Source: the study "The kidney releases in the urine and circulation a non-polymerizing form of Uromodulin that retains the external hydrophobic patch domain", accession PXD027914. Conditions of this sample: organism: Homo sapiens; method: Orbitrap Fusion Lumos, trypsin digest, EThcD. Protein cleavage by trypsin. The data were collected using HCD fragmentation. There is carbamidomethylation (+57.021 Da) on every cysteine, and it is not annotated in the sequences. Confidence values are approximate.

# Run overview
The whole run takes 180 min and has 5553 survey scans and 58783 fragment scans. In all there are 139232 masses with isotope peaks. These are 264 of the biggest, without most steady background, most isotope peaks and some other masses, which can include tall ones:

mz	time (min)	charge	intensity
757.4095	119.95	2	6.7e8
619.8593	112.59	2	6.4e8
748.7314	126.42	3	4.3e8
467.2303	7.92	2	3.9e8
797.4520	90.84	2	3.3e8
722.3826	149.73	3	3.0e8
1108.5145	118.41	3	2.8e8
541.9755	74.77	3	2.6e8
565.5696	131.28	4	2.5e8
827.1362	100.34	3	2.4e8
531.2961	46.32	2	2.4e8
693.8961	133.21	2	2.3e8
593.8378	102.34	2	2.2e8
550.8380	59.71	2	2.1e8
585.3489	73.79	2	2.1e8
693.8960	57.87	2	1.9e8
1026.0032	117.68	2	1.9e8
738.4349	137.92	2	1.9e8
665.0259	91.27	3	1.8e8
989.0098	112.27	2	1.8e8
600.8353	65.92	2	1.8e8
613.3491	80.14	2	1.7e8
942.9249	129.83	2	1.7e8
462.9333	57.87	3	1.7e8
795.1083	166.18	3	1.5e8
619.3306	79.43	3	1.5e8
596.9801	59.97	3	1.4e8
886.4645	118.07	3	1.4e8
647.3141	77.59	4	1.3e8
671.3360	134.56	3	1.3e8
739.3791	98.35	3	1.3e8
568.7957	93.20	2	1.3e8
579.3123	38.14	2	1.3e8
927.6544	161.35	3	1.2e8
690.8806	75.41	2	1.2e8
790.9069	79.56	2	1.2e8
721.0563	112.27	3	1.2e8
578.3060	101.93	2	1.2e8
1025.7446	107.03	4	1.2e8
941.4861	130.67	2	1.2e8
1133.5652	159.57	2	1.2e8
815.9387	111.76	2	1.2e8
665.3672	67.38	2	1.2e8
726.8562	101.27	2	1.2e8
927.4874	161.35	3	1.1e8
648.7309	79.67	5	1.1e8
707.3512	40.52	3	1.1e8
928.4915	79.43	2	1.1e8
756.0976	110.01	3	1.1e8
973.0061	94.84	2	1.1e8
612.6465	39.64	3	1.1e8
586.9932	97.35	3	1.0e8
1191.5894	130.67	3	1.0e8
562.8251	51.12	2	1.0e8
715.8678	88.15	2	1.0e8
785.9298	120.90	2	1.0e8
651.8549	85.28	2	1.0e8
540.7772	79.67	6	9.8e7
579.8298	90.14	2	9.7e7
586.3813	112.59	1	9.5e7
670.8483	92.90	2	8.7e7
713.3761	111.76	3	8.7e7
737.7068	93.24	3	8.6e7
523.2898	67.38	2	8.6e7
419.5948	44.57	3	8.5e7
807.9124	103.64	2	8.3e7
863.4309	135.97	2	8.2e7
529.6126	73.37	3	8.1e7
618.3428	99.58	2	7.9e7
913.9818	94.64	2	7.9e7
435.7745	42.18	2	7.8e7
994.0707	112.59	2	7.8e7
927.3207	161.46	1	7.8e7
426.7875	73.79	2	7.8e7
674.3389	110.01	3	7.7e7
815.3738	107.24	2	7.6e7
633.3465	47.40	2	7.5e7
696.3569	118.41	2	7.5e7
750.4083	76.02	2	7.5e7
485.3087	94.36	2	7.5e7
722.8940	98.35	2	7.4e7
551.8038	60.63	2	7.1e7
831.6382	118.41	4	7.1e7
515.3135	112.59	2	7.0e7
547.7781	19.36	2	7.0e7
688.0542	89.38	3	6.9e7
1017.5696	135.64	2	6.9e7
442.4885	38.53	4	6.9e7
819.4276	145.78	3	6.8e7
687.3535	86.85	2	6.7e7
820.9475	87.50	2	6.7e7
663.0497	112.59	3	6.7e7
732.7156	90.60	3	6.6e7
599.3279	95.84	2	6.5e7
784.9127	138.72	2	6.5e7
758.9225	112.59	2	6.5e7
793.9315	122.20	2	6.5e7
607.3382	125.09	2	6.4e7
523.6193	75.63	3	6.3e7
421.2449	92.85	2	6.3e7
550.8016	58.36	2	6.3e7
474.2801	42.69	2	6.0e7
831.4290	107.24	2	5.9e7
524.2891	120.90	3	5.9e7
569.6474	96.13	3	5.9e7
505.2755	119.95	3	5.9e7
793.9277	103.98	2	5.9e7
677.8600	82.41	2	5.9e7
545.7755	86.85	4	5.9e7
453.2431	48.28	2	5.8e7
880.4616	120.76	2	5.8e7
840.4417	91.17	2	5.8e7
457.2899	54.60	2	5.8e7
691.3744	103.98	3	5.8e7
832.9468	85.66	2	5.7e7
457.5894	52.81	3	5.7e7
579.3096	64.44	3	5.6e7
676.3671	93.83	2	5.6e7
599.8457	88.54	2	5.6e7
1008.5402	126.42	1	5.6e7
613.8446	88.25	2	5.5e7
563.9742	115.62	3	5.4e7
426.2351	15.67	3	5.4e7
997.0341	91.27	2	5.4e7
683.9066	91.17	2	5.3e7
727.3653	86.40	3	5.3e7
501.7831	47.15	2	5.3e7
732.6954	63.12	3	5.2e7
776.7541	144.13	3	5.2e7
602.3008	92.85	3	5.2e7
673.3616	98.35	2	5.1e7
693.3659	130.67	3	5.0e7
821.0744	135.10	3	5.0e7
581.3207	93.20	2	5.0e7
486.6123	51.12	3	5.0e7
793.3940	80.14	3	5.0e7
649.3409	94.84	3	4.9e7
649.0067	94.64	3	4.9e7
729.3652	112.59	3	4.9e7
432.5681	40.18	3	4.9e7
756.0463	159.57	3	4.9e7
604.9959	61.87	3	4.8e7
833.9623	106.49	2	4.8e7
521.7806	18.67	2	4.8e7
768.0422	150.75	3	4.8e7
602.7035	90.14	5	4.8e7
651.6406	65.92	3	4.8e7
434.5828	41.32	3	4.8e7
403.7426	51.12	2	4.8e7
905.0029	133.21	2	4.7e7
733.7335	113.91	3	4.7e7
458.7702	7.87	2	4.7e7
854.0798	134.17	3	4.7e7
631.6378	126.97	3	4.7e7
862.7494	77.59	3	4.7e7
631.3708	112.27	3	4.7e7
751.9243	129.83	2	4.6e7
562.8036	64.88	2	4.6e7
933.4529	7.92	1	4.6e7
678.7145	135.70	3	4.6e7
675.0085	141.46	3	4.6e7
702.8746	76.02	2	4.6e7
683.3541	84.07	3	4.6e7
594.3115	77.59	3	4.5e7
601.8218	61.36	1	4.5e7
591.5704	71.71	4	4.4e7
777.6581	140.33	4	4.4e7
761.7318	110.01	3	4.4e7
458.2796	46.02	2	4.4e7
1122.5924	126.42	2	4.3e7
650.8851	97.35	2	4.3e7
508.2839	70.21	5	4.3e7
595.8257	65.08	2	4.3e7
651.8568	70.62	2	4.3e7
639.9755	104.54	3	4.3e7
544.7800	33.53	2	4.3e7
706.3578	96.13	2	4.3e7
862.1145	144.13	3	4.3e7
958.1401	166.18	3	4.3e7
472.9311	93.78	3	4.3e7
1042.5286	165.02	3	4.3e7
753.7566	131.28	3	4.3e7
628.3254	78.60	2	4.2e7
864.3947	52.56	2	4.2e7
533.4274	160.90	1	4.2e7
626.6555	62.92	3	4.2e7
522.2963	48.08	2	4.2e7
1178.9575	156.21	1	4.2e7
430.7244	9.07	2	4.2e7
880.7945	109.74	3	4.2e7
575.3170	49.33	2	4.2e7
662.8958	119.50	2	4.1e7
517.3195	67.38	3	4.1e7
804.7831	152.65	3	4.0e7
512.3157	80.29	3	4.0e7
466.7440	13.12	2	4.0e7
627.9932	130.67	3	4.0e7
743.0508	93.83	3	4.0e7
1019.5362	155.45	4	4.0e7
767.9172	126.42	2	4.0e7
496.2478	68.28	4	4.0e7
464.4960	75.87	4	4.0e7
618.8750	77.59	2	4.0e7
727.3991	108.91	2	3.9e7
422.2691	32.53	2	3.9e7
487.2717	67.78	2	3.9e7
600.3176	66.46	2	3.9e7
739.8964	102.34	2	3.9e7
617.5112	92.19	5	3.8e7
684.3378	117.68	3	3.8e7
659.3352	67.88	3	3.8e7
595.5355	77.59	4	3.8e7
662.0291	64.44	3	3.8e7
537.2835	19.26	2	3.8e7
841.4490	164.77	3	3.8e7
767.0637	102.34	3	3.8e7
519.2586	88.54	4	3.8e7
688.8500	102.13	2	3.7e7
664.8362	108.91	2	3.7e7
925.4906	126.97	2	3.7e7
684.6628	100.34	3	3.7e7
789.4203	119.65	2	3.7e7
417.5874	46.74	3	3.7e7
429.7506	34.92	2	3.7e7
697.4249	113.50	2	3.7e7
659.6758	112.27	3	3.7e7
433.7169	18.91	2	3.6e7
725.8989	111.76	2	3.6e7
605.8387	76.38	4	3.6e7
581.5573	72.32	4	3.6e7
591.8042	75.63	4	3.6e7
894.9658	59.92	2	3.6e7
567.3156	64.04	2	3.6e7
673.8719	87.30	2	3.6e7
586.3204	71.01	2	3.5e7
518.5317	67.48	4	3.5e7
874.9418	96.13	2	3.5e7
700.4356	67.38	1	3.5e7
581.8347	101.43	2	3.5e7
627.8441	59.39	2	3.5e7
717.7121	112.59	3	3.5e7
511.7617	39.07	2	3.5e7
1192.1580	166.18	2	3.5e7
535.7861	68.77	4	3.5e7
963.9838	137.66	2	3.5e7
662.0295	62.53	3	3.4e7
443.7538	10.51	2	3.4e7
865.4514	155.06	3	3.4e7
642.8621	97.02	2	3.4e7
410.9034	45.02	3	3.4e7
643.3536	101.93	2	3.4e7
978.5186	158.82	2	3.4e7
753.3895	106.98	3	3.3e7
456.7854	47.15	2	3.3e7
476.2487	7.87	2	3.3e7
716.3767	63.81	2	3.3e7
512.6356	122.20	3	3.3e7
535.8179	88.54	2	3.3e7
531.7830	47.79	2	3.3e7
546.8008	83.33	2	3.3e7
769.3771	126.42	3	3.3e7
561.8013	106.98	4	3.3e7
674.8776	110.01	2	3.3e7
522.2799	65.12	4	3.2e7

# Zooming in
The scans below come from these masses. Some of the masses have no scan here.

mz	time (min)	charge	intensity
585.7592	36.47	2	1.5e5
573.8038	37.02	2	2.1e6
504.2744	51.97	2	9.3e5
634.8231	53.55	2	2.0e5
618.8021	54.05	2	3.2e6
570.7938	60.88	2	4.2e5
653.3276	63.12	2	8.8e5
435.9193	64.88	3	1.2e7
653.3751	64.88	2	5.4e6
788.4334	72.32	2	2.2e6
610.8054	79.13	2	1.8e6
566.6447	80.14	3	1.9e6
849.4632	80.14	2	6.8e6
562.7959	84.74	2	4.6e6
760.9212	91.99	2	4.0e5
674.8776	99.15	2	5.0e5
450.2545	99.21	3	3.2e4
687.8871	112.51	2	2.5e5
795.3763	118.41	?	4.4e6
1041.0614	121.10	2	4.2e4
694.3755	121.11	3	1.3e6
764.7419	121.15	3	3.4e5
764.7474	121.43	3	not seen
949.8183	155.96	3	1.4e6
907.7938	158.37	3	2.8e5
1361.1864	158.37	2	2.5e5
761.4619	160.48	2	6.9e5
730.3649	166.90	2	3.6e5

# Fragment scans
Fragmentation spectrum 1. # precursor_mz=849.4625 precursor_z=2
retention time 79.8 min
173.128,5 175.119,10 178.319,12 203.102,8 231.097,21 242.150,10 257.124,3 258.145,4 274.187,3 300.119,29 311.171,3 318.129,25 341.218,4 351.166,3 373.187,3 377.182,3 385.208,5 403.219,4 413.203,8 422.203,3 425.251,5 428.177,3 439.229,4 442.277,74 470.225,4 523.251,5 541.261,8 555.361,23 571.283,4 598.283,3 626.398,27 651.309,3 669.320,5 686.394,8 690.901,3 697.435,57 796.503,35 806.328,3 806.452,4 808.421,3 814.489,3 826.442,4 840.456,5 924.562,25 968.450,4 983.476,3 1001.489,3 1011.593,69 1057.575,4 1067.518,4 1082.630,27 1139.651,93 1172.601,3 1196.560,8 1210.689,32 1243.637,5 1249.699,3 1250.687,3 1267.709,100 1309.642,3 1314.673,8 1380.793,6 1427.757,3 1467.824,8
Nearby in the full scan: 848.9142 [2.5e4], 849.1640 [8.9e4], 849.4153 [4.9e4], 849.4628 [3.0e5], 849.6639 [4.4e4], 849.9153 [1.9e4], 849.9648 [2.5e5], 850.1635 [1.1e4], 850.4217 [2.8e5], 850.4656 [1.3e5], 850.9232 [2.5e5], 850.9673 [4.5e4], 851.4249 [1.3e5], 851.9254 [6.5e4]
Sequence: TESIGAGASQVAALPAVR [very strong]
Peak annotations:
mz,ion
175.119,y1
203.102,a2
231.097,b2
242.150,int(IGA)
257.124,int(GAGA)
258.145,int(SIG)
274.187,y2
300.119,b3-18
318.129,b3
413.203,b4-18
425.251,y4-17
442.277,y4
470.225,b5-18
541.261,b6-18
555.361,y5
598.283,b7-18
626.398,y6
669.320,b8-18
690.901,y15^2+
697.435,y7
796.503,y8
840.456,p-18^2+
924.562,y9
983.476,b11-18
1001.489,b11
1011.593,y10
1082.630,y11
1139.651,y12
1210.689,y13
1249.699,y14-18
1250.687,y14-17
1267.709,y14
1380.793,y15
1467.824,y16
Probably mixed in: AATFIEVCGDKFDVK, charge 2, m/z 850.42; its peaks: y7 808.421, y8 968.450, y9 1067.518, y10 1196.560, y11 1309.642

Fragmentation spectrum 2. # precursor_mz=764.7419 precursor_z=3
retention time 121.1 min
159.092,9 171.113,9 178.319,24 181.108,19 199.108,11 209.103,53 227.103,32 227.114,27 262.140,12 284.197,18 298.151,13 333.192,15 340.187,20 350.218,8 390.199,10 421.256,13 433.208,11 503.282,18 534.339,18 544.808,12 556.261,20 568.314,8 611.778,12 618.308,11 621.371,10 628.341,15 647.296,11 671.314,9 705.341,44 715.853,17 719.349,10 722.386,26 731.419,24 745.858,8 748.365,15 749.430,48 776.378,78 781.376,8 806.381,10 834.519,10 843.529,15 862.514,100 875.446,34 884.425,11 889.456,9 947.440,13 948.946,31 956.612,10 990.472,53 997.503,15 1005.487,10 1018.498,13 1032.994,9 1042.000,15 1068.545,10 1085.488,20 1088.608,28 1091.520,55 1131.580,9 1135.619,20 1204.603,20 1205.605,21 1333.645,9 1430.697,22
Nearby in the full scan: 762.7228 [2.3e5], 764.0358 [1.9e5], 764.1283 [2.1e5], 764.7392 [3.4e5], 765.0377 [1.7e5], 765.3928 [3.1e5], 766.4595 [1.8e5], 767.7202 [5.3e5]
Sequence: LVHALSQLPELTDVASDLQDK [very strong]
Peak annotations:
mz,ion
171.113,int(VA)
181.108,int(HA-28)
199.108,int(PE-28)
209.103,int(HA)
227.103,int(PE)
262.140,y2
340.187,int(LPE)
350.218,b3
390.199,y3
421.256,b4
503.282,y4
534.339,b5
544.808,b10^2+
556.261,int(PELTD)
618.308,y5
621.371,b6
705.341,y6
715.853,y13^2+
731.419,b7-18
749.430,b7
776.378,y7
834.519,a8
862.514,b8
875.446,y8
990.472,y9
1088.608,b10
1091.520,y10
1204.603,y11
1205.605,y11 M+1
1333.645,y12
1430.697,y13

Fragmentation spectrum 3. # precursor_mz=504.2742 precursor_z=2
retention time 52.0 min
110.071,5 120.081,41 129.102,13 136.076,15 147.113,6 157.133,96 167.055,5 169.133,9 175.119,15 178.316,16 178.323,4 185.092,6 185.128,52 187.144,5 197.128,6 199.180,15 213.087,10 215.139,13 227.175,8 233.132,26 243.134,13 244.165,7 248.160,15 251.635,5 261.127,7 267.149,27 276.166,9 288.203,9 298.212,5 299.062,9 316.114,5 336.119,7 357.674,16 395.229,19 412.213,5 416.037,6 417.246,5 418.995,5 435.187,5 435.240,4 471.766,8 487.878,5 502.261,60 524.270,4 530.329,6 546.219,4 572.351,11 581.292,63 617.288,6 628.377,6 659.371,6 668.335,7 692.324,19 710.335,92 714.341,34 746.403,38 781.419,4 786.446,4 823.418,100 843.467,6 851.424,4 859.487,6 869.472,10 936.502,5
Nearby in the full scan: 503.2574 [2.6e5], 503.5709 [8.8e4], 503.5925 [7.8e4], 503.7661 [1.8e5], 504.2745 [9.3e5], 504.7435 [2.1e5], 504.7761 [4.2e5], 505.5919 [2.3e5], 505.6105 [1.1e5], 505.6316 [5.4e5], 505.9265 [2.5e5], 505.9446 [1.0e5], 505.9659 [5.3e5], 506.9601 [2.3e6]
Sequence: ALIEGEFTK [very strong]
Peak annotations:
mz,ion
120.081,immonium F
129.102,y1-18
147.113,y1
157.133,a2
185.128,b2
199.180,int(LI-28)
215.139,int(IE-28)
227.175,int(LI)
243.134,int(IE)
248.160,y2
298.212,b3
316.114,int(EGE)
395.229,y3
412.213,y7^2+
435.187,int(GEFT)
524.270,y4
581.292,y5
692.324,y6-18
710.335,y6
823.418,y7
936.502,y8

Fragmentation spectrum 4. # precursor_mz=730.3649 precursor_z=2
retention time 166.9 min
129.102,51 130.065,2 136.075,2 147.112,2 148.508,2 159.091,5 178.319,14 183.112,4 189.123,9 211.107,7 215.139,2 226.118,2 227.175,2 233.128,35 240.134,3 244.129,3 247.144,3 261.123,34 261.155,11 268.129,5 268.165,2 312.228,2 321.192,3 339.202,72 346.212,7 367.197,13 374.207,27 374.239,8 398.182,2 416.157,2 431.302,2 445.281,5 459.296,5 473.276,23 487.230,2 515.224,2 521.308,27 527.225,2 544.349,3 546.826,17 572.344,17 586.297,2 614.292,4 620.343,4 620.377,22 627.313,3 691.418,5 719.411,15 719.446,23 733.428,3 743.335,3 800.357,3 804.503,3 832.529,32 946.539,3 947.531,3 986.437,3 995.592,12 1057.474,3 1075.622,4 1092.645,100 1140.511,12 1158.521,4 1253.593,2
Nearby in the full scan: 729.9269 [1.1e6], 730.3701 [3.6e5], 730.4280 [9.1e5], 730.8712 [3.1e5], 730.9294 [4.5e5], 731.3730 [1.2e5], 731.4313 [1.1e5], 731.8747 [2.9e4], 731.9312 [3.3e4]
Sequence: WGGDVVEGWATLLG [strong]
Peak annotations:
mz,ion
159.091,immonium W
189.123,y2
416.157,b4
487.230,a5
515.224,b5
586.297,a6
614.292,b6
743.335,b7
800.357,b8
986.437,b9
1057.474,b10
1140.511,b11-18
1158.521,b11
1253.593,b12-18

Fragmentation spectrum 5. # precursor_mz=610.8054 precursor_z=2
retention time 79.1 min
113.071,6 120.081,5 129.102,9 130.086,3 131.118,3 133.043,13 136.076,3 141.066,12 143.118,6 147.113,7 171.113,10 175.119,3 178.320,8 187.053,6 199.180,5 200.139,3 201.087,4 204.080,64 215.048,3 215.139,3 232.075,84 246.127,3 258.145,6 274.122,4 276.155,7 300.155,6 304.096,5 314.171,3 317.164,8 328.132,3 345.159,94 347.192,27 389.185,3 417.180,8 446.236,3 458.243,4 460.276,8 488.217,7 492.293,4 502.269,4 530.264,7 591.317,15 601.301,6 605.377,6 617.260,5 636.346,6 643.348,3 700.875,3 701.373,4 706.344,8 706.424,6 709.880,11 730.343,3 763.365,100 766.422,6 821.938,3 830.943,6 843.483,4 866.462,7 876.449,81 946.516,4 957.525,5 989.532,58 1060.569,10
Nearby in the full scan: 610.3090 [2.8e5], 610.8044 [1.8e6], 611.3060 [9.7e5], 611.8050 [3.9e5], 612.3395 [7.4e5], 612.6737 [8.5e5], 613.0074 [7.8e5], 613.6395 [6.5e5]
Sequence: CALLGDMIAEK [very strong]
Peak annotations:
mz,ion
129.102,y1-18
130.086,y1-17
133.043,a1
143.118,int(LG-28)
147.113,y1
171.113,int(LG)
201.087,int(AE)
204.080,a2
232.075,b2
258.145,y2-18
276.155,y2
304.096,int(GDM)
314.171,int(IAE)
317.164,a3
345.159,b3
347.192,y3
417.180,int(LGDM)
458.243,b4
460.276,y4
591.317,y5
706.344,y6
763.365,y7
876.449,y8
989.532,y9
1060.569,y10

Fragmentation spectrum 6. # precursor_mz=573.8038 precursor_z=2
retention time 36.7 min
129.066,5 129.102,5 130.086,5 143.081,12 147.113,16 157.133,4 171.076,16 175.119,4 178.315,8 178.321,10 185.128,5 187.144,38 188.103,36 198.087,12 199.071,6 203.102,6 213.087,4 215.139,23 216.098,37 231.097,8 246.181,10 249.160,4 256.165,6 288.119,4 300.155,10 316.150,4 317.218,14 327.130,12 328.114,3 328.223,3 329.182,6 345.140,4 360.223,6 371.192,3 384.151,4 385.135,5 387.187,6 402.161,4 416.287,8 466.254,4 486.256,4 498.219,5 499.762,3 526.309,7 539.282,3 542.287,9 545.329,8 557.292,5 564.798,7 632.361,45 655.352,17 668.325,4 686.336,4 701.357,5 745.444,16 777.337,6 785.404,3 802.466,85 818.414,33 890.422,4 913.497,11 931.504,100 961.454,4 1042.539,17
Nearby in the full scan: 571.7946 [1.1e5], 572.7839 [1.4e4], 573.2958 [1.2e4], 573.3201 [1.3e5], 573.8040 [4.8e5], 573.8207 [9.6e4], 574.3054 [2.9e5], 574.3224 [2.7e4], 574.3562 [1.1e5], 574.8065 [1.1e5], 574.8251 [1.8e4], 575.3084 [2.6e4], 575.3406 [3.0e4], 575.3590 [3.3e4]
Sequence: NTEGLSEVAVK [very strong]
Peak annotations:
mz,ion
129.102,y1-18
130.086,y1-17
147.113,y1
188.103,a2
198.087,b2-18
199.071,b2-17
203.102,int(TE-28)
213.087,int(TE-18)
216.098,b2
231.097,int(TE)
246.181,y2
288.119,int(TEG)
300.155,int(EGL)
316.150,int(SEV)
317.218,y3
327.130,b3-18
328.114,b3-17
345.140,b3
384.151,b4-18
385.135,b4-17
387.187,int(EGLS)
402.161,b4
416.287,y4
466.254,y9^2+
498.219,b5-17
545.329,y5
564.798,p-18^2+
632.361,y6
745.444,y7
802.466,y8
913.497,y9-18
931.504,y9

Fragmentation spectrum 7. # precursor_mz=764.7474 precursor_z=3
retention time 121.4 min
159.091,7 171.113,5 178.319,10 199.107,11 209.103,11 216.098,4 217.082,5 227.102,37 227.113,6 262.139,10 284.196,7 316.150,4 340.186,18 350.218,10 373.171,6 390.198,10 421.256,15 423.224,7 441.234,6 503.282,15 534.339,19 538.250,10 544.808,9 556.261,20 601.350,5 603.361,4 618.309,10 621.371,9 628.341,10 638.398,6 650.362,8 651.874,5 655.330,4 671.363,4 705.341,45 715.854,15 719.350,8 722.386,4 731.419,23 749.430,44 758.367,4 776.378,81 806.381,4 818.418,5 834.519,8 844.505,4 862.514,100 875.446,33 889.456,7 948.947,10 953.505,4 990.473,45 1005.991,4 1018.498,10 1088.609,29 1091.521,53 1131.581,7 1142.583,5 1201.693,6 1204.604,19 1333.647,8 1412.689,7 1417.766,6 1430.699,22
Same precursor as scan 2 and at about the same time. Recurring here: that scan's y7, y8, y9, y10, y11, y12, y13 and y13^2+.
Sequence: LVHALSQLPELTDVASDLQDK [strong]
Peak annotations:
mz,ion
171.113,int(VA)
199.107,int(PE-28)
209.103,int(HA)
216.098,int(SQ)
217.082,int(TD)
227.102,int(PE)
262.139,y2
316.150,int(TDV)
340.186,int(LPE)
350.218,b3
373.171,y3-17
390.198,y3
421.256,b4
441.234,int(PELT)
503.282,y4
534.339,b5
544.808,b10^2+
556.261,int(PELTD)
601.350,b11^2+
603.361,b6-18
618.309,y5
621.371,b6
651.874,b12^2+
655.330,int(PELTDV)
705.341,y6
715.854,y13^2+
731.419,b7-18
749.430,b7
758.367,y7-18
776.378,y7
834.519,a8
844.505,b8-18
862.514,b8
875.446,y8
990.473,y9
1088.609,b10
1091.521,y10
1201.693,b11
1204.604,y11
1333.647,y12
1412.689,y13-18
1417.766,b13
1430.699,y13

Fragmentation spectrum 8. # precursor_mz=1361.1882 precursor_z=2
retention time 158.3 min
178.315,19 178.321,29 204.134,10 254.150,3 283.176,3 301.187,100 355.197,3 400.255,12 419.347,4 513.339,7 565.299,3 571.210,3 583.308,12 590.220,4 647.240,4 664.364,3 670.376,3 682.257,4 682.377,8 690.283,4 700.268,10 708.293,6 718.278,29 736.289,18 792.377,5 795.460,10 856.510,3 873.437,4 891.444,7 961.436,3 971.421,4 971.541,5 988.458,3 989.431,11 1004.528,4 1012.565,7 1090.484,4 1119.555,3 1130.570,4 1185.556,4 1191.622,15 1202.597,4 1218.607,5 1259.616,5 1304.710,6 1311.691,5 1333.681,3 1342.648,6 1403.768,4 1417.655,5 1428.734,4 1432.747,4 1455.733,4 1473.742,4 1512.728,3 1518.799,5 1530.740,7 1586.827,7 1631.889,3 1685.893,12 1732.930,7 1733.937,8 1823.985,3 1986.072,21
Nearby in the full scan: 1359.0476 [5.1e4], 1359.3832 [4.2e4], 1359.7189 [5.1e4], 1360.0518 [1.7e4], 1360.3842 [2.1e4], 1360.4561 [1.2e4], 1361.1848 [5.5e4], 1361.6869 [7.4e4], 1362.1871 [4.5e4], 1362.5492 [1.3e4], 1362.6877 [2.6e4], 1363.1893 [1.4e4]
Sequence: GGFSDGSGAPGVTLDVIGYDETILVPGK [strong]
Peak annotations:
mz,ion
204.134,y2
254.150,int(PGV)
283.176,y3-18
301.187,y3
355.197,int(PGVT)
400.255,y4
513.339,y5
583.308,int(PGVTLD)
590.220,b7-18
647.240,b8-18
708.293,a9
718.278,b9-18
736.289,b9
856.510,y8
961.436,a12
971.421,b12-18
971.541,y9
989.431,b12
1090.484,b13
1185.556,b14-18
1191.622,y11
1304.710,y12
1403.768,y13
1417.655,b16
1512.728,b17-18
1518.799,y14
1530.740,b17
1631.889,y15
1732.930,y16
1733.937,y16 M+1
1986.072,y19

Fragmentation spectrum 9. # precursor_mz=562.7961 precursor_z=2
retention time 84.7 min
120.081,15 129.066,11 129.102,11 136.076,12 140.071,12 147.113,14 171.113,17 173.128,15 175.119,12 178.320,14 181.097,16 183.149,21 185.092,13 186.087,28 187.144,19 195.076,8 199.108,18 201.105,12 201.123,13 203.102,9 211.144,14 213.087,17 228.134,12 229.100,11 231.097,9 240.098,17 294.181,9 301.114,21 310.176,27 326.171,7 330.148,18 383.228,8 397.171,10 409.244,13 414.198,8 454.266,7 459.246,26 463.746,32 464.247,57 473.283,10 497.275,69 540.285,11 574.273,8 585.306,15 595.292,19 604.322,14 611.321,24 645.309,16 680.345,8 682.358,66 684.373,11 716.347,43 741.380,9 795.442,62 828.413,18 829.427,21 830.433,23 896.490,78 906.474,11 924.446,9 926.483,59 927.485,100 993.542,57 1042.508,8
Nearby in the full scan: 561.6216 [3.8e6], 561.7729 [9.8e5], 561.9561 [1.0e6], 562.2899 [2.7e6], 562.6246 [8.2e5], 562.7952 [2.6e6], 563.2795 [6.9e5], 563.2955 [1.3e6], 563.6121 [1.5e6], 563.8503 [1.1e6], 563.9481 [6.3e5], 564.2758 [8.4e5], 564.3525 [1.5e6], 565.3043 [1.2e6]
Sequence: MPTLAAMVYK [moderate] / MPTIAAMVYK [very weak]
Mass alone cannot separate the I and L versions.
Peak annotations, assuming the first:
mz,ion
129.102,y1-18
136.076,immonium Y
147.113,y1
201.105,a2
229.100,b2
310.176,y2
330.148,b3
383.228,int(PTLA)
409.244,y3
454.266,int(PTLAA)
497.275,y9^2+
540.285,y4
585.306,b6
611.321,y5
682.358,y6
716.347,b7
795.442,y7
896.490,y8
993.542,y9
Probably mixed in: ETLNADIPLAADHFR, charge 3, m/z 561.62; its peaks: y1 175.119, b2 231.097, y3 459.246, y4 574.273, y5 645.309, y7 829.427, y8 926.483

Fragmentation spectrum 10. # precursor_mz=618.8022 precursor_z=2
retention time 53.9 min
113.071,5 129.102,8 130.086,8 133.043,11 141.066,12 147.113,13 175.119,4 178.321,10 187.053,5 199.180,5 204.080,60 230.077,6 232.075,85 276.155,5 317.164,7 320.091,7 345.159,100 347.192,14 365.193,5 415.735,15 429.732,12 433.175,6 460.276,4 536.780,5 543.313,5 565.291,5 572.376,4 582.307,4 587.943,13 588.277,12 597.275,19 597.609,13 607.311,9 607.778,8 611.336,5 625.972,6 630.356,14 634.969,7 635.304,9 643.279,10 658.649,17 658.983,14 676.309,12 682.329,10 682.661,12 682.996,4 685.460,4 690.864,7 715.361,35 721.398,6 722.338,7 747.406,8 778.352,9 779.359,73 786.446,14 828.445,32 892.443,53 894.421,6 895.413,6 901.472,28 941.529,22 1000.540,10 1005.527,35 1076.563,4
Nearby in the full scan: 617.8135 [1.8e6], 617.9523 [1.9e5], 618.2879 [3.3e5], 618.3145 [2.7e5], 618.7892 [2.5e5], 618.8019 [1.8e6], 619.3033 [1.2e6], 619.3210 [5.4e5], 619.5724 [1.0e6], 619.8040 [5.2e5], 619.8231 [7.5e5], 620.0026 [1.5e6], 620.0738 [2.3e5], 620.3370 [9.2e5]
Compared with scan 5, the neutral mass is about 15.99 Da heavier. Shared peaks include that scan's b2, b3, y1, y2, y3 and y4. Shifted by that mass: scan 5's y5 to 607.311, y6 to 722.338, y7 to 779.359, y8 to 892.443, y9 to 1005.527.
Sequence: CALLGDM[Oxidation]IAEK [very strong]
Peak annotations:
mz,ion
129.102,y1-18
130.086,y1-17
133.043,a1
147.113,y1
204.080,a2
232.075,b2
276.155,y2
317.164,a3
320.091,int(GDM[Oxidation])
345.159,b3
347.192,y3
433.175,int(LGDM[Oxidation])
460.276,y4
543.313,y5-64
607.311,y5
715.361,y7-64
722.338,y6
779.359,y7
828.445,y8-64
892.443,y8
941.529,y9-64
1005.527,y9
1076.563,y10

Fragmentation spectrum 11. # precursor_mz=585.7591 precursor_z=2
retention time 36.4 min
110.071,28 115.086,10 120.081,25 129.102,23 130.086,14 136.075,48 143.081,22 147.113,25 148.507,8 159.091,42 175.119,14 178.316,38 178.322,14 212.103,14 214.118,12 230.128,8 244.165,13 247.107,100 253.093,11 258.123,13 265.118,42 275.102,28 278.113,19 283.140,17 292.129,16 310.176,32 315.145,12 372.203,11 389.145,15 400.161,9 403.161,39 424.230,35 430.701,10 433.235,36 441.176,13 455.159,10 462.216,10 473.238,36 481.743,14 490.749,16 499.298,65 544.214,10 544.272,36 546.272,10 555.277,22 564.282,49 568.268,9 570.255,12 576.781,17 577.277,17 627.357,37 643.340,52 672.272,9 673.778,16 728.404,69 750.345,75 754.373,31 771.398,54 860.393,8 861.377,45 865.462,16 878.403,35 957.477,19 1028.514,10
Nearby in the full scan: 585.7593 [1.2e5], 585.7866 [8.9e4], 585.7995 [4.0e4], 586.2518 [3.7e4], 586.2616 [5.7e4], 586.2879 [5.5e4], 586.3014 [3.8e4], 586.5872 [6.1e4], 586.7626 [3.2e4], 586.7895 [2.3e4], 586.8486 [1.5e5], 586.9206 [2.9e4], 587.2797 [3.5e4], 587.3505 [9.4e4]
Sequence: EYQYNYYK [very strong]
Peak annotations:
mz,ion
129.102,y1-18
130.086,y1-17
136.075,immonium Y
147.113,y1
265.118,a2
275.102,b2-18
310.176,y2
403.161,b3-18
441.176,int(YNY)
473.238,y3
570.255,y4-17
750.345,y5
861.377,y6-17
878.403,y6
Probably mixed in: AAAWQVADNPK, charge 2, m/z 585.80; its peaks: b2 143.081, b3 214.118, y2 244.165, y5 544.272, y6 643.340, y7 771.398, y8 957.477, y9 1028.514

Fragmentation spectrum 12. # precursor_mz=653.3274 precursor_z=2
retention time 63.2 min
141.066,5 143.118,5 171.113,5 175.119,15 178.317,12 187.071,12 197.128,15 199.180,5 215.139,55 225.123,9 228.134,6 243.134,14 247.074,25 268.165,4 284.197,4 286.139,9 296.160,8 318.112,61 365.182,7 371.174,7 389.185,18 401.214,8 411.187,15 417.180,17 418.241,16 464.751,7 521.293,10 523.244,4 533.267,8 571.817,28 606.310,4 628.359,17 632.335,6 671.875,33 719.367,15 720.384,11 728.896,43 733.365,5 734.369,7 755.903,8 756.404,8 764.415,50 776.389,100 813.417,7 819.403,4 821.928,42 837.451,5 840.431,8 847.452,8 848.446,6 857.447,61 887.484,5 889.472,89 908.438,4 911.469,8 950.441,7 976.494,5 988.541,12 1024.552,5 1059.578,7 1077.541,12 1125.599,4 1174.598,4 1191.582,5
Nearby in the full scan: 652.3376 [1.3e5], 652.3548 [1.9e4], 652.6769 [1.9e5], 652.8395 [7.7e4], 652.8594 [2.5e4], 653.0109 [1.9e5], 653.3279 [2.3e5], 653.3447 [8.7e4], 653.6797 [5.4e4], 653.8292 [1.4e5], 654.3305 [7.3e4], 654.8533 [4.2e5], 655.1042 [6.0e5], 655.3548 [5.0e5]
Sequence: MDAVIGSVDGSVR [moderate] / MDAVLGSVDGSVR [very weak]
Mass alone cannot separate the I and L versions.
Peak annotations, assuming the first:
mz,ion
175.119,y1
247.074,b2
284.197,int(AVI)
286.139,int(DAV)
318.112,b3
389.185,a4
401.214,y4-17
417.180,b4
418.241,y4
533.267,y5
632.335,y6
719.367,y7
776.389,y8
889.472,y9
988.541,y10
1059.578,y11
1174.598,y12

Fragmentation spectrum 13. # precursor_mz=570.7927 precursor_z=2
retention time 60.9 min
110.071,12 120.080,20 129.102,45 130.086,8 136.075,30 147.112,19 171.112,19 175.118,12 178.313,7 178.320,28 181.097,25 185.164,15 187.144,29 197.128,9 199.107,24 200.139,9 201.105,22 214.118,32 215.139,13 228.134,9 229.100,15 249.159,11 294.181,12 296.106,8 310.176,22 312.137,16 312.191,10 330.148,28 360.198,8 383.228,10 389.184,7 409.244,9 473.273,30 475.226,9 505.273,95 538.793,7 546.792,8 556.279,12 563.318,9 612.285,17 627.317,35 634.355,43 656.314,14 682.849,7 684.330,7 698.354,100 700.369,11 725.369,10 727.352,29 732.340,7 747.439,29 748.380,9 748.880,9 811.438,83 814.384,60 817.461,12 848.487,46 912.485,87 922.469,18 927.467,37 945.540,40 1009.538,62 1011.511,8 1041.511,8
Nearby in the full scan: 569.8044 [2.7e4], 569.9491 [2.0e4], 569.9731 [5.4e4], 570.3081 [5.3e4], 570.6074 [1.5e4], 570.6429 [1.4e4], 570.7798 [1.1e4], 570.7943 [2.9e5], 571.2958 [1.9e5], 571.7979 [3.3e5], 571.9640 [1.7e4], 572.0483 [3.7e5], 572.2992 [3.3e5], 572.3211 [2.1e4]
Sequence: MPTLAAM[Oxidation]VYK [moderate] / MPTIAAM[Oxidation]VYK [very weak]
Mass alone cannot separate the I and L versions.
Peak annotations, assuming the first:
mz,ion
129.102,y1-18
130.086,y1-17
136.075,immonium Y
147.112,y1
171.112,int(PT-28)
181.097,int(PT-18)
187.144,int(TL-28)
197.128,int(TL-18)
199.107,int(PT)
201.105,a2
215.139,int(TL)
229.100,b2
294.181,int(PTL-18)
310.176,y2
312.137,b3-18
312.191,int(PTL)
330.148,b3
383.228,int(PTLA)
389.184,int(AAM[Oxidation]V)
409.244,y3
473.273,y9-64^2+
505.273,y9^2+
538.793,p-64^2+
556.279,y4
563.318,y5-64
627.317,y5
634.355,y6-64
698.354,y6
732.340,b7
747.439,y7-64
811.438,y7
848.487,y8-64
912.485,y8
945.540,y9-64
1009.538,y9

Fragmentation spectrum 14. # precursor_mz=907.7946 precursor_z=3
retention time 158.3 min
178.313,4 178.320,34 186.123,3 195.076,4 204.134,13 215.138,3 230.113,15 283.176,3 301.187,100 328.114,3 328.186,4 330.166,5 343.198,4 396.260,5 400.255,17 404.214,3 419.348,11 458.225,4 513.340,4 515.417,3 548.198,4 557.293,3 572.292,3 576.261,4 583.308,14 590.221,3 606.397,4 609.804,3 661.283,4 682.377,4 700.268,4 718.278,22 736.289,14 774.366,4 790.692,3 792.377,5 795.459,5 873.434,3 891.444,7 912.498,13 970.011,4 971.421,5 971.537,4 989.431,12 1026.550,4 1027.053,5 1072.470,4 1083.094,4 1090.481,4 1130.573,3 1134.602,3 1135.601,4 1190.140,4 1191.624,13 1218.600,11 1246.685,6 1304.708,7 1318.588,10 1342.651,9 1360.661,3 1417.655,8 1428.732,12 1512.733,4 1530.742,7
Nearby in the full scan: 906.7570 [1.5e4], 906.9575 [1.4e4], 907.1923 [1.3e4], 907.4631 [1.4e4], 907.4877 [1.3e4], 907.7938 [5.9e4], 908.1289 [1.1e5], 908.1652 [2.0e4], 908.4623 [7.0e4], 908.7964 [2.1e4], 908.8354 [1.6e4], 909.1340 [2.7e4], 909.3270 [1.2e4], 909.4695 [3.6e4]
Same neutral mass as scan 8, in a different charge state and at about the same time. Recurring here: that scan's b17, y2, y3, y4, y5, y9, y11 and y12.
Sequence: GGFSDGSGAPGVTLDVIGYDETILVPGK [strong]
Peak annotations:
mz,ion
186.123,y2-18
204.134,y2
215.138,int(TL)
283.176,y3-18
301.187,y3
328.186,int(LDV)
330.166,int(TLD)
400.255,y4
513.340,y5
583.308,int(PGVTLD)
590.221,b7-18
718.278,b9-18
736.289,b9
971.421,b12-18
971.537,y9
989.431,b12
1072.470,b13-18
1090.481,b13
1134.602,y10
1135.601,y10 M+1
1191.624,y11
1304.708,y12
1318.588,b15
1417.655,b16
1512.733,b17-18
1530.742,b17

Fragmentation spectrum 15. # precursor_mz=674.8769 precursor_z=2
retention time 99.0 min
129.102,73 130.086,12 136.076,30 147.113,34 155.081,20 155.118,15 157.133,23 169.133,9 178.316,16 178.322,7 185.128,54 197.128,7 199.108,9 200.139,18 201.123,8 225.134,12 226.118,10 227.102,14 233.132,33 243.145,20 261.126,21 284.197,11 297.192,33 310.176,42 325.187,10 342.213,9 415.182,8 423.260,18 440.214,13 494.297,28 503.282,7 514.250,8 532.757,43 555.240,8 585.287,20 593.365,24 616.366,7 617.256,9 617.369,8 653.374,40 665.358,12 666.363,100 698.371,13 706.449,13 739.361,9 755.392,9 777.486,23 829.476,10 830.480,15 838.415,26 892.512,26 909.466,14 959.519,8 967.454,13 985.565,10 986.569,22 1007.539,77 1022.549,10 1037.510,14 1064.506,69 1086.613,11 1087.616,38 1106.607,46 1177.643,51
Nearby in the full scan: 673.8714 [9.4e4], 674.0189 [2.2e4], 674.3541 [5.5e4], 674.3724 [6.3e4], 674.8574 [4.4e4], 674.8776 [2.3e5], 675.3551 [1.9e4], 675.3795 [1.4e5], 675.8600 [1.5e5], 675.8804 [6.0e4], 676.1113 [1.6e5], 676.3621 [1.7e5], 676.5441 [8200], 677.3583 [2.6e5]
Sequence: [Carbamyl]-KAVDDAIVALYK [strong]
Peak annotations:
mz,ion
129.102,y1-18
130.086,y1-17
136.076,immonium Y
147.113,y1
157.133,int(AI-28)
185.128,int(AI)
225.134,b2-18
226.118,b2-17
243.145,b2
284.197,int(AIV)
310.176,y2
325.187,b3-17
342.213,b3
415.182,int(DDAI)
423.260,y3
440.214,b4-17
494.297,y4
555.240,b5-17
593.365,y5
666.363,p-17^2+
706.449,y6
739.361,b7-17
777.486,y7
892.512,y8
909.466,b9-17
1007.539,y9
1022.549,b10-17
1106.607,y10
1177.643,y11

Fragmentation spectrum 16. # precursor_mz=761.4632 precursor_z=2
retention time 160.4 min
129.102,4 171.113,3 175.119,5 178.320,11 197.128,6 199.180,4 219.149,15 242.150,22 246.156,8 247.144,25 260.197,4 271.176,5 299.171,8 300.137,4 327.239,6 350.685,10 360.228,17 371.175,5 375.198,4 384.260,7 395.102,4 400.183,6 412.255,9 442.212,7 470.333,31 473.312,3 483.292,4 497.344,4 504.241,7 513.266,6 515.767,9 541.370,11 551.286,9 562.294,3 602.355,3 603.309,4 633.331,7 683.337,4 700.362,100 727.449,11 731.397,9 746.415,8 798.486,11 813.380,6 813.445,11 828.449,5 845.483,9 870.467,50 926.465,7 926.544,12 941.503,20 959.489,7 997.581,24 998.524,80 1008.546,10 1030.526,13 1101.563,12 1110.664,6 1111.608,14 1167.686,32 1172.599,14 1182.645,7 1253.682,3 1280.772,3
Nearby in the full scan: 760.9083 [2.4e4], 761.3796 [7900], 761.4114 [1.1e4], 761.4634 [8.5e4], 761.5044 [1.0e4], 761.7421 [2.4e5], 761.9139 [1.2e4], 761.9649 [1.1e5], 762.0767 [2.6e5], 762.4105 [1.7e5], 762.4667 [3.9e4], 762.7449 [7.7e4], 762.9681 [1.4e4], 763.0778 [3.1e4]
Sequence: AGLIGLAQAWAPLLK [very strong]
Peak annotations:
mz,ion
129.102,y1-18
242.150,b3
260.197,y2
384.260,a5
412.255,b5
470.333,y4
541.370,y5
727.449,y6
798.486,y7
926.544,y8
997.581,y9
1110.664,y10
1167.686,y11
1280.772,y12

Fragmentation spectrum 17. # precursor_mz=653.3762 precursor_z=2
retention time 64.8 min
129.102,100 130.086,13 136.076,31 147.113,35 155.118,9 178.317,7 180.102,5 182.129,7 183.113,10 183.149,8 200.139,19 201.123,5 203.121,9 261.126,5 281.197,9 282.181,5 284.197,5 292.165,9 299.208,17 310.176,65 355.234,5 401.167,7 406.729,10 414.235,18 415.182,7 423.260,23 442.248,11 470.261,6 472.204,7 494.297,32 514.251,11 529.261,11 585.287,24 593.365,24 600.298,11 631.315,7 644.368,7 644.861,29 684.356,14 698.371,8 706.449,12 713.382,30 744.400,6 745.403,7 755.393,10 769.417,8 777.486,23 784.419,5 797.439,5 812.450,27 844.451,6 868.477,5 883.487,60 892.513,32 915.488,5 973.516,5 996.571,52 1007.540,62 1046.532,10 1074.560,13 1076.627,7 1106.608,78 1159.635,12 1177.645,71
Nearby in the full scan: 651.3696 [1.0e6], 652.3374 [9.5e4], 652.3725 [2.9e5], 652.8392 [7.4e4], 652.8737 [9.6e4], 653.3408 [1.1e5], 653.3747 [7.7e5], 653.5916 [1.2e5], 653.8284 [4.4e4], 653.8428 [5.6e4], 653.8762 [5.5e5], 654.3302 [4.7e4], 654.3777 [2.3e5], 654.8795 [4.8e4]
Relative to scan 15, this peptide measures about 43.00 Da lighter. The peaks in common include scan 15's y4, y5, y6, y7, y8, y9, y10 and y11. Shifted by that mass: scan 15's b2 to 200.139, b3 to 299.208.
Sequence: KAVDDAIVALYK [very strong]
Peak annotations:
mz,ion
129.102,y1-18
130.086,y1-17
136.076,immonium Y
147.113,y1
182.129,b2-18
183.113,b2-17
200.139,b2
281.197,b3-18
282.181,b3-17
284.197,int(AIV)
292.165,y2-18
299.208,b3
310.176,y2
355.234,int(AIVA)
401.167,int(AVDD)
406.729,b8^2+
414.235,b4
415.182,int(DDAI)
423.260,y3
442.248,b9^2+
494.297,y4
529.261,b5
593.365,y5
600.298,b6
644.368,p-18^2+
644.861,p-17^2+
706.449,y6
713.382,b7
777.486,y7
812.450,b8
883.487,b9
892.513,y8
996.571,b10
1007.540,y9
1106.608,y10
1159.635,b11
1177.645,y11

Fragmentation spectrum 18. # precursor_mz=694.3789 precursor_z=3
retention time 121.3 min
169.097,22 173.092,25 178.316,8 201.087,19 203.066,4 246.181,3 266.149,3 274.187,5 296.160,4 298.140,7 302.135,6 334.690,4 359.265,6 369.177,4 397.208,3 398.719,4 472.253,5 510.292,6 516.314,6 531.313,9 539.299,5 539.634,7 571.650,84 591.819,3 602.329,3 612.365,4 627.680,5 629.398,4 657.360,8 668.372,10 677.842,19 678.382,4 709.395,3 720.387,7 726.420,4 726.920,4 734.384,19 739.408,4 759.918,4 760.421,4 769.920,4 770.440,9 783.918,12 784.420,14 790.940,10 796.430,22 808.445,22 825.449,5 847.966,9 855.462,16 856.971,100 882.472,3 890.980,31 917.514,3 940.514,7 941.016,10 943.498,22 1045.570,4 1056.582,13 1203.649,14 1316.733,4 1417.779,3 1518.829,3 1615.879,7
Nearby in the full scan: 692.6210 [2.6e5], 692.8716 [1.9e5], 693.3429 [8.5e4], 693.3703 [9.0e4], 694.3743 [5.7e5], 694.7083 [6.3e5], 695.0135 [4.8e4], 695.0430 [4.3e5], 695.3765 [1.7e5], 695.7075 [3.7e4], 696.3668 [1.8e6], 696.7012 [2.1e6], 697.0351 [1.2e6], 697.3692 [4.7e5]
Sequence: AEPAPPTTLFLFGAHGDLVK [strong]
Peak annotations:
mz,ion
169.097,int(PA)
173.092,a2
201.087,b2
246.181,y2
266.149,int(PAP)
296.160,int(PPT)
298.140,b3
334.690,y6^2+
359.265,y3
369.177,b4
397.208,int(PPTT)
398.719,y8^2+
472.253,y9^2+
510.292,int(PPTTL)
531.313,y5
602.329,y11^2+
627.680,y18^3+
657.360,int(PPTTLF)
668.372,y6
709.395,y13^2+
739.408,y7
759.918,y14^2+
760.421,y14^2+ M+1
796.430,y8
808.445,y15^2+
847.966,y16-18^2+
856.971,y16^2+
941.016,y18^2+
943.498,y9
1056.582,y10
1203.649,y11
1316.733,y12
1417.779,y13
1518.829,y14
1615.879,y15

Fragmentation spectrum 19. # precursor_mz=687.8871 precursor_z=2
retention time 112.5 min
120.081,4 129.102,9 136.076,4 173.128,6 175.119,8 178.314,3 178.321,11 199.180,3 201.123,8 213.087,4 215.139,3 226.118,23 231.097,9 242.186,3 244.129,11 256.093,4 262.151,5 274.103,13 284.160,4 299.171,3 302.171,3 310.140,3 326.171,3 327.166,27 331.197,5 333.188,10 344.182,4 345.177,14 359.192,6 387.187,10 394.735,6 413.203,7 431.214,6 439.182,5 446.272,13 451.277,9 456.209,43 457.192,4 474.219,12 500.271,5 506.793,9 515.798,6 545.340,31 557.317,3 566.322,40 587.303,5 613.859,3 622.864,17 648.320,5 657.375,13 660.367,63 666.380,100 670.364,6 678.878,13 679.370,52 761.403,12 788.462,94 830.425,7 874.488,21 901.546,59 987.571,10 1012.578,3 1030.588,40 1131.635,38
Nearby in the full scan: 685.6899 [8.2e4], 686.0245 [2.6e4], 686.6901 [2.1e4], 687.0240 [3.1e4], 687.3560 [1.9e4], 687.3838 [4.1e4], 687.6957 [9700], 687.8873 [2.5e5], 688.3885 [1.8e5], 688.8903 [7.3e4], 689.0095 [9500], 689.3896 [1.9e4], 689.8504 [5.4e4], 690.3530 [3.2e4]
Sequence: [Carbamyl]-SLTEIKDVLASR [strong]
Peak annotations:
mz,ion
175.119,y1
213.087,int(TE-18)
215.139,int(LT)
226.118,b2-18
231.097,int(TE)
242.186,int(IK)
244.129,b2
262.151,y2
326.171,int(LTE-18)
327.166,b3-18
333.188,y3
344.182,int(LTE)
345.177,b3
394.735,y7^2+
446.272,y4
451.277,y8^2+
456.209,b4-18
474.219,b4
506.793,y9-18^2+
515.798,y9^2+
545.340,y5
566.322,y10^2+
587.303,b5
613.859,y11-18^2+
622.864,y11^2+
660.367,y6
678.878,p-18^2+
679.370,p-17^2+
788.462,y7
830.425,b7
901.546,y8
1012.578,y9-18
1030.588,y9
1131.635,y10

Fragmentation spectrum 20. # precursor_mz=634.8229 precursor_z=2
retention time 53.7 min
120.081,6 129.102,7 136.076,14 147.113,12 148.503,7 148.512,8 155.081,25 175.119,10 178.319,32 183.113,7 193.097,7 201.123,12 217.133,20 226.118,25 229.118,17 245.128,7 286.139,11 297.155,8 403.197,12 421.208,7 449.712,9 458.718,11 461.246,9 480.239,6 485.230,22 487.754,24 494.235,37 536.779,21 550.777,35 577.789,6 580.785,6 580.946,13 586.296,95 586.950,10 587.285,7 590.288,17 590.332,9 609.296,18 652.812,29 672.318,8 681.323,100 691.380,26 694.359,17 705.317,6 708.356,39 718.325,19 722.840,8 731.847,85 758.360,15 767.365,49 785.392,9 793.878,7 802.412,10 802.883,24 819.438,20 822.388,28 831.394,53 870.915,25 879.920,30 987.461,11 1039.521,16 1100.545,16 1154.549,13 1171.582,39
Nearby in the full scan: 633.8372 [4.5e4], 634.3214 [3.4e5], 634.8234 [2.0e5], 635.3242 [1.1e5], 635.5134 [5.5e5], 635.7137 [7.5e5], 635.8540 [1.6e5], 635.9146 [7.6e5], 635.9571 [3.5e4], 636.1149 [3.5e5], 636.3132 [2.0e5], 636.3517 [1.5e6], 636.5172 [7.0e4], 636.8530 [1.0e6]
Sequence: LDGYQTCALVK with an M+1 precursor [weak] / LDGYQTCAVIK with an M+1 precursor [weak]
More than one peptide fits the precursor and some of the fragments.
Peak annotations, assuming the first:
mz,ion
129.102,y1-18
136.076,immonium Y
147.113,y1
201.123,a2
229.118,b2
286.139,b3
590.332,y5
691.380,y6
802.412,y7-17
819.438,y7
1039.521,y9
1154.549,y10

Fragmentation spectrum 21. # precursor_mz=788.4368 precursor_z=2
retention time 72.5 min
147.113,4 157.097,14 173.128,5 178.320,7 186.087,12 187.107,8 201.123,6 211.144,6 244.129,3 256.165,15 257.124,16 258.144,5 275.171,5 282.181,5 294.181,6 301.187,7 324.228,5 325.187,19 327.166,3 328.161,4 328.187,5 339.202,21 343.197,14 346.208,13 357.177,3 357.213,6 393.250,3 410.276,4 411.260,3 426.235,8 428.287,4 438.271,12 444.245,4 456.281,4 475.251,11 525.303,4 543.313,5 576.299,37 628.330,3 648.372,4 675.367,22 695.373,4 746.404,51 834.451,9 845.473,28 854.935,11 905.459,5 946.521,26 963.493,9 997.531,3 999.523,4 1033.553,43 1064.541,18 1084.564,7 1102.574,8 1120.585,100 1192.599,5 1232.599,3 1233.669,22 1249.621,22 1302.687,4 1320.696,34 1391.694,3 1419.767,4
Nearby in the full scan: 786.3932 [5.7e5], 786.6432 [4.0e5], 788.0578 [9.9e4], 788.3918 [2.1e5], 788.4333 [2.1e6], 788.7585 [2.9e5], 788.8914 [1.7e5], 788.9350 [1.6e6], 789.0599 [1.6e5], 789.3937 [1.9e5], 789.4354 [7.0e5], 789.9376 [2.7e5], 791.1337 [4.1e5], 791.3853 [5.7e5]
Sequence: GVVSLSSTVAVTEAQK [very strong]
Peak annotations:
mz,ion
147.113,y1
157.097,b2
173.128,int(SL-28)
187.107,int(VS)
201.123,int(SL)
256.165,b3
258.144,y2-17
275.171,y2
325.187,b4-18
343.197,b4
346.208,y3
428.287,a5
438.271,b5-18
456.281,b5
475.251,y4
525.303,b6-18
543.313,b6
576.299,y5
675.367,y6
746.404,y7
845.473,y8
946.521,y9
1033.553,y10
1102.574,y11-18
1120.585,y11
1233.669,y12
1302.687,y13-18
1320.696,y13
1419.767,y14
Probably mixed in: ANAAGQTEWTFVGPK, charge 2, m/z 788.89; its peaks: b2 186.087, b3 257.124, y3 301.187, b4 328.161, y6 648.372, y7 834.451, y8 963.493, y9 1064.541, y10 1192.599, y11 1249.621, y13 1391.694

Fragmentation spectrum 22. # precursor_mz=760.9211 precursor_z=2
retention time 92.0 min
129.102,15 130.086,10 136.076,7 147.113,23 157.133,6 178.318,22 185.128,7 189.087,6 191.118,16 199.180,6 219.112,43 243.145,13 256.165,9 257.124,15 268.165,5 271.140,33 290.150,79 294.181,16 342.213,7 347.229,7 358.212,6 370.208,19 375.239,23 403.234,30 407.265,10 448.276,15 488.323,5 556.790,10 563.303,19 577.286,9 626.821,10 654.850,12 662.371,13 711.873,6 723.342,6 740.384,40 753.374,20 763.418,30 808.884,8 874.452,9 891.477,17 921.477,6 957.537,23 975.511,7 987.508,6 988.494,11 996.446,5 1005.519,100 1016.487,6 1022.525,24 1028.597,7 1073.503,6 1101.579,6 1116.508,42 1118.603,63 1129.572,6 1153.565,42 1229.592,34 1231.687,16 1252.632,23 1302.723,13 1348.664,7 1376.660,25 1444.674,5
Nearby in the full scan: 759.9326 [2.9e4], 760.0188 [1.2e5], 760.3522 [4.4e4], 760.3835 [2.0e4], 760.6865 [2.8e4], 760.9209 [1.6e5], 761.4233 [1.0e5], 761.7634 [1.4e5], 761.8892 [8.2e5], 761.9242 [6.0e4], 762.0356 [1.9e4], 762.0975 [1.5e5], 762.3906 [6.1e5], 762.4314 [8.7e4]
Sequence: FAALINQTVDTSLK [very strong]
Peak annotations:
mz,ion
129.102,y1-18
130.086,y1-17
147.113,y1
157.133,int(AL-28)
185.128,int(AL)
189.087,int(TS)
191.118,a2
219.112,b2
256.165,int(AAL)
290.150,b3
347.229,y3
375.239,a4
403.234,b4
448.276,y4
563.303,y5
662.371,y6
763.418,y7
874.452,y8-17
891.477,y8
987.508,y9-18
988.494,y9-17
1005.519,y9
1101.579,y10-17
1118.603,y10
1231.687,y11
1302.723,y12

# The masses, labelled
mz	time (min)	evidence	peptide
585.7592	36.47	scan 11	EYQYNYYK
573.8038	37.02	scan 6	NTEGLSEVAVK
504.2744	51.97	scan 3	ALIEGEFTK
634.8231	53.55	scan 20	LDGYQTCALVK with an M+1 precursor (only a guess)
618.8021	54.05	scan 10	CALLGDM[Oxidation]IAEK
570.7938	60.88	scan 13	MPTLAAM[Oxidation]VYK (I or L uncertain)
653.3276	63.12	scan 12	MDAVIGSVDGSVR (I or L uncertain)
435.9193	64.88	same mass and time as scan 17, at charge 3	KAVDDAIVALYK
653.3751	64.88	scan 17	KAVDDAIVALYK
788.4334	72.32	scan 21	GVVSLSSTVAVTEAQK
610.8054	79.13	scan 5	CALLGDMIAEK
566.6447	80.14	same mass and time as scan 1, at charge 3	TESIGAGASQVAALPAVR
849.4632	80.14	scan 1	TESIGAGASQVAALPAVR
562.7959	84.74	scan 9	MPTLAAMVYK (I or L uncertain)
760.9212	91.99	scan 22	FAALINQTVDTSLK
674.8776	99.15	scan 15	[Carbamyl]-KAVDDAIVALYK
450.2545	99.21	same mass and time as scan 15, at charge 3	[Carbamyl]-KAVDDAIVALYK
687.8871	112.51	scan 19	[Carbamyl]-SLTEIKDVLASR
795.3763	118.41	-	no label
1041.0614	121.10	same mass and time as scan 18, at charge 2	AEPAPPTTLFLFGAHGDLVK
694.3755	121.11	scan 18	AEPAPPTTLFLFGAHGDLVK
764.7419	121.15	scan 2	LVHALSQLPELTDVASDLQDK
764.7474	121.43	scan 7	LVHALSQLPELTDVASDLQDK
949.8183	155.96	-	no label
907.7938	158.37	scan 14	GGFSDGSGAPGVTLDVIGYDETILVPGK
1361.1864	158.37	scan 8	GGFSDGSGAPGVTLDVIGYDETILVPGK
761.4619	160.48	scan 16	AGLIGLAQAWAPLLK
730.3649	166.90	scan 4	WGGDVVEGWATLLG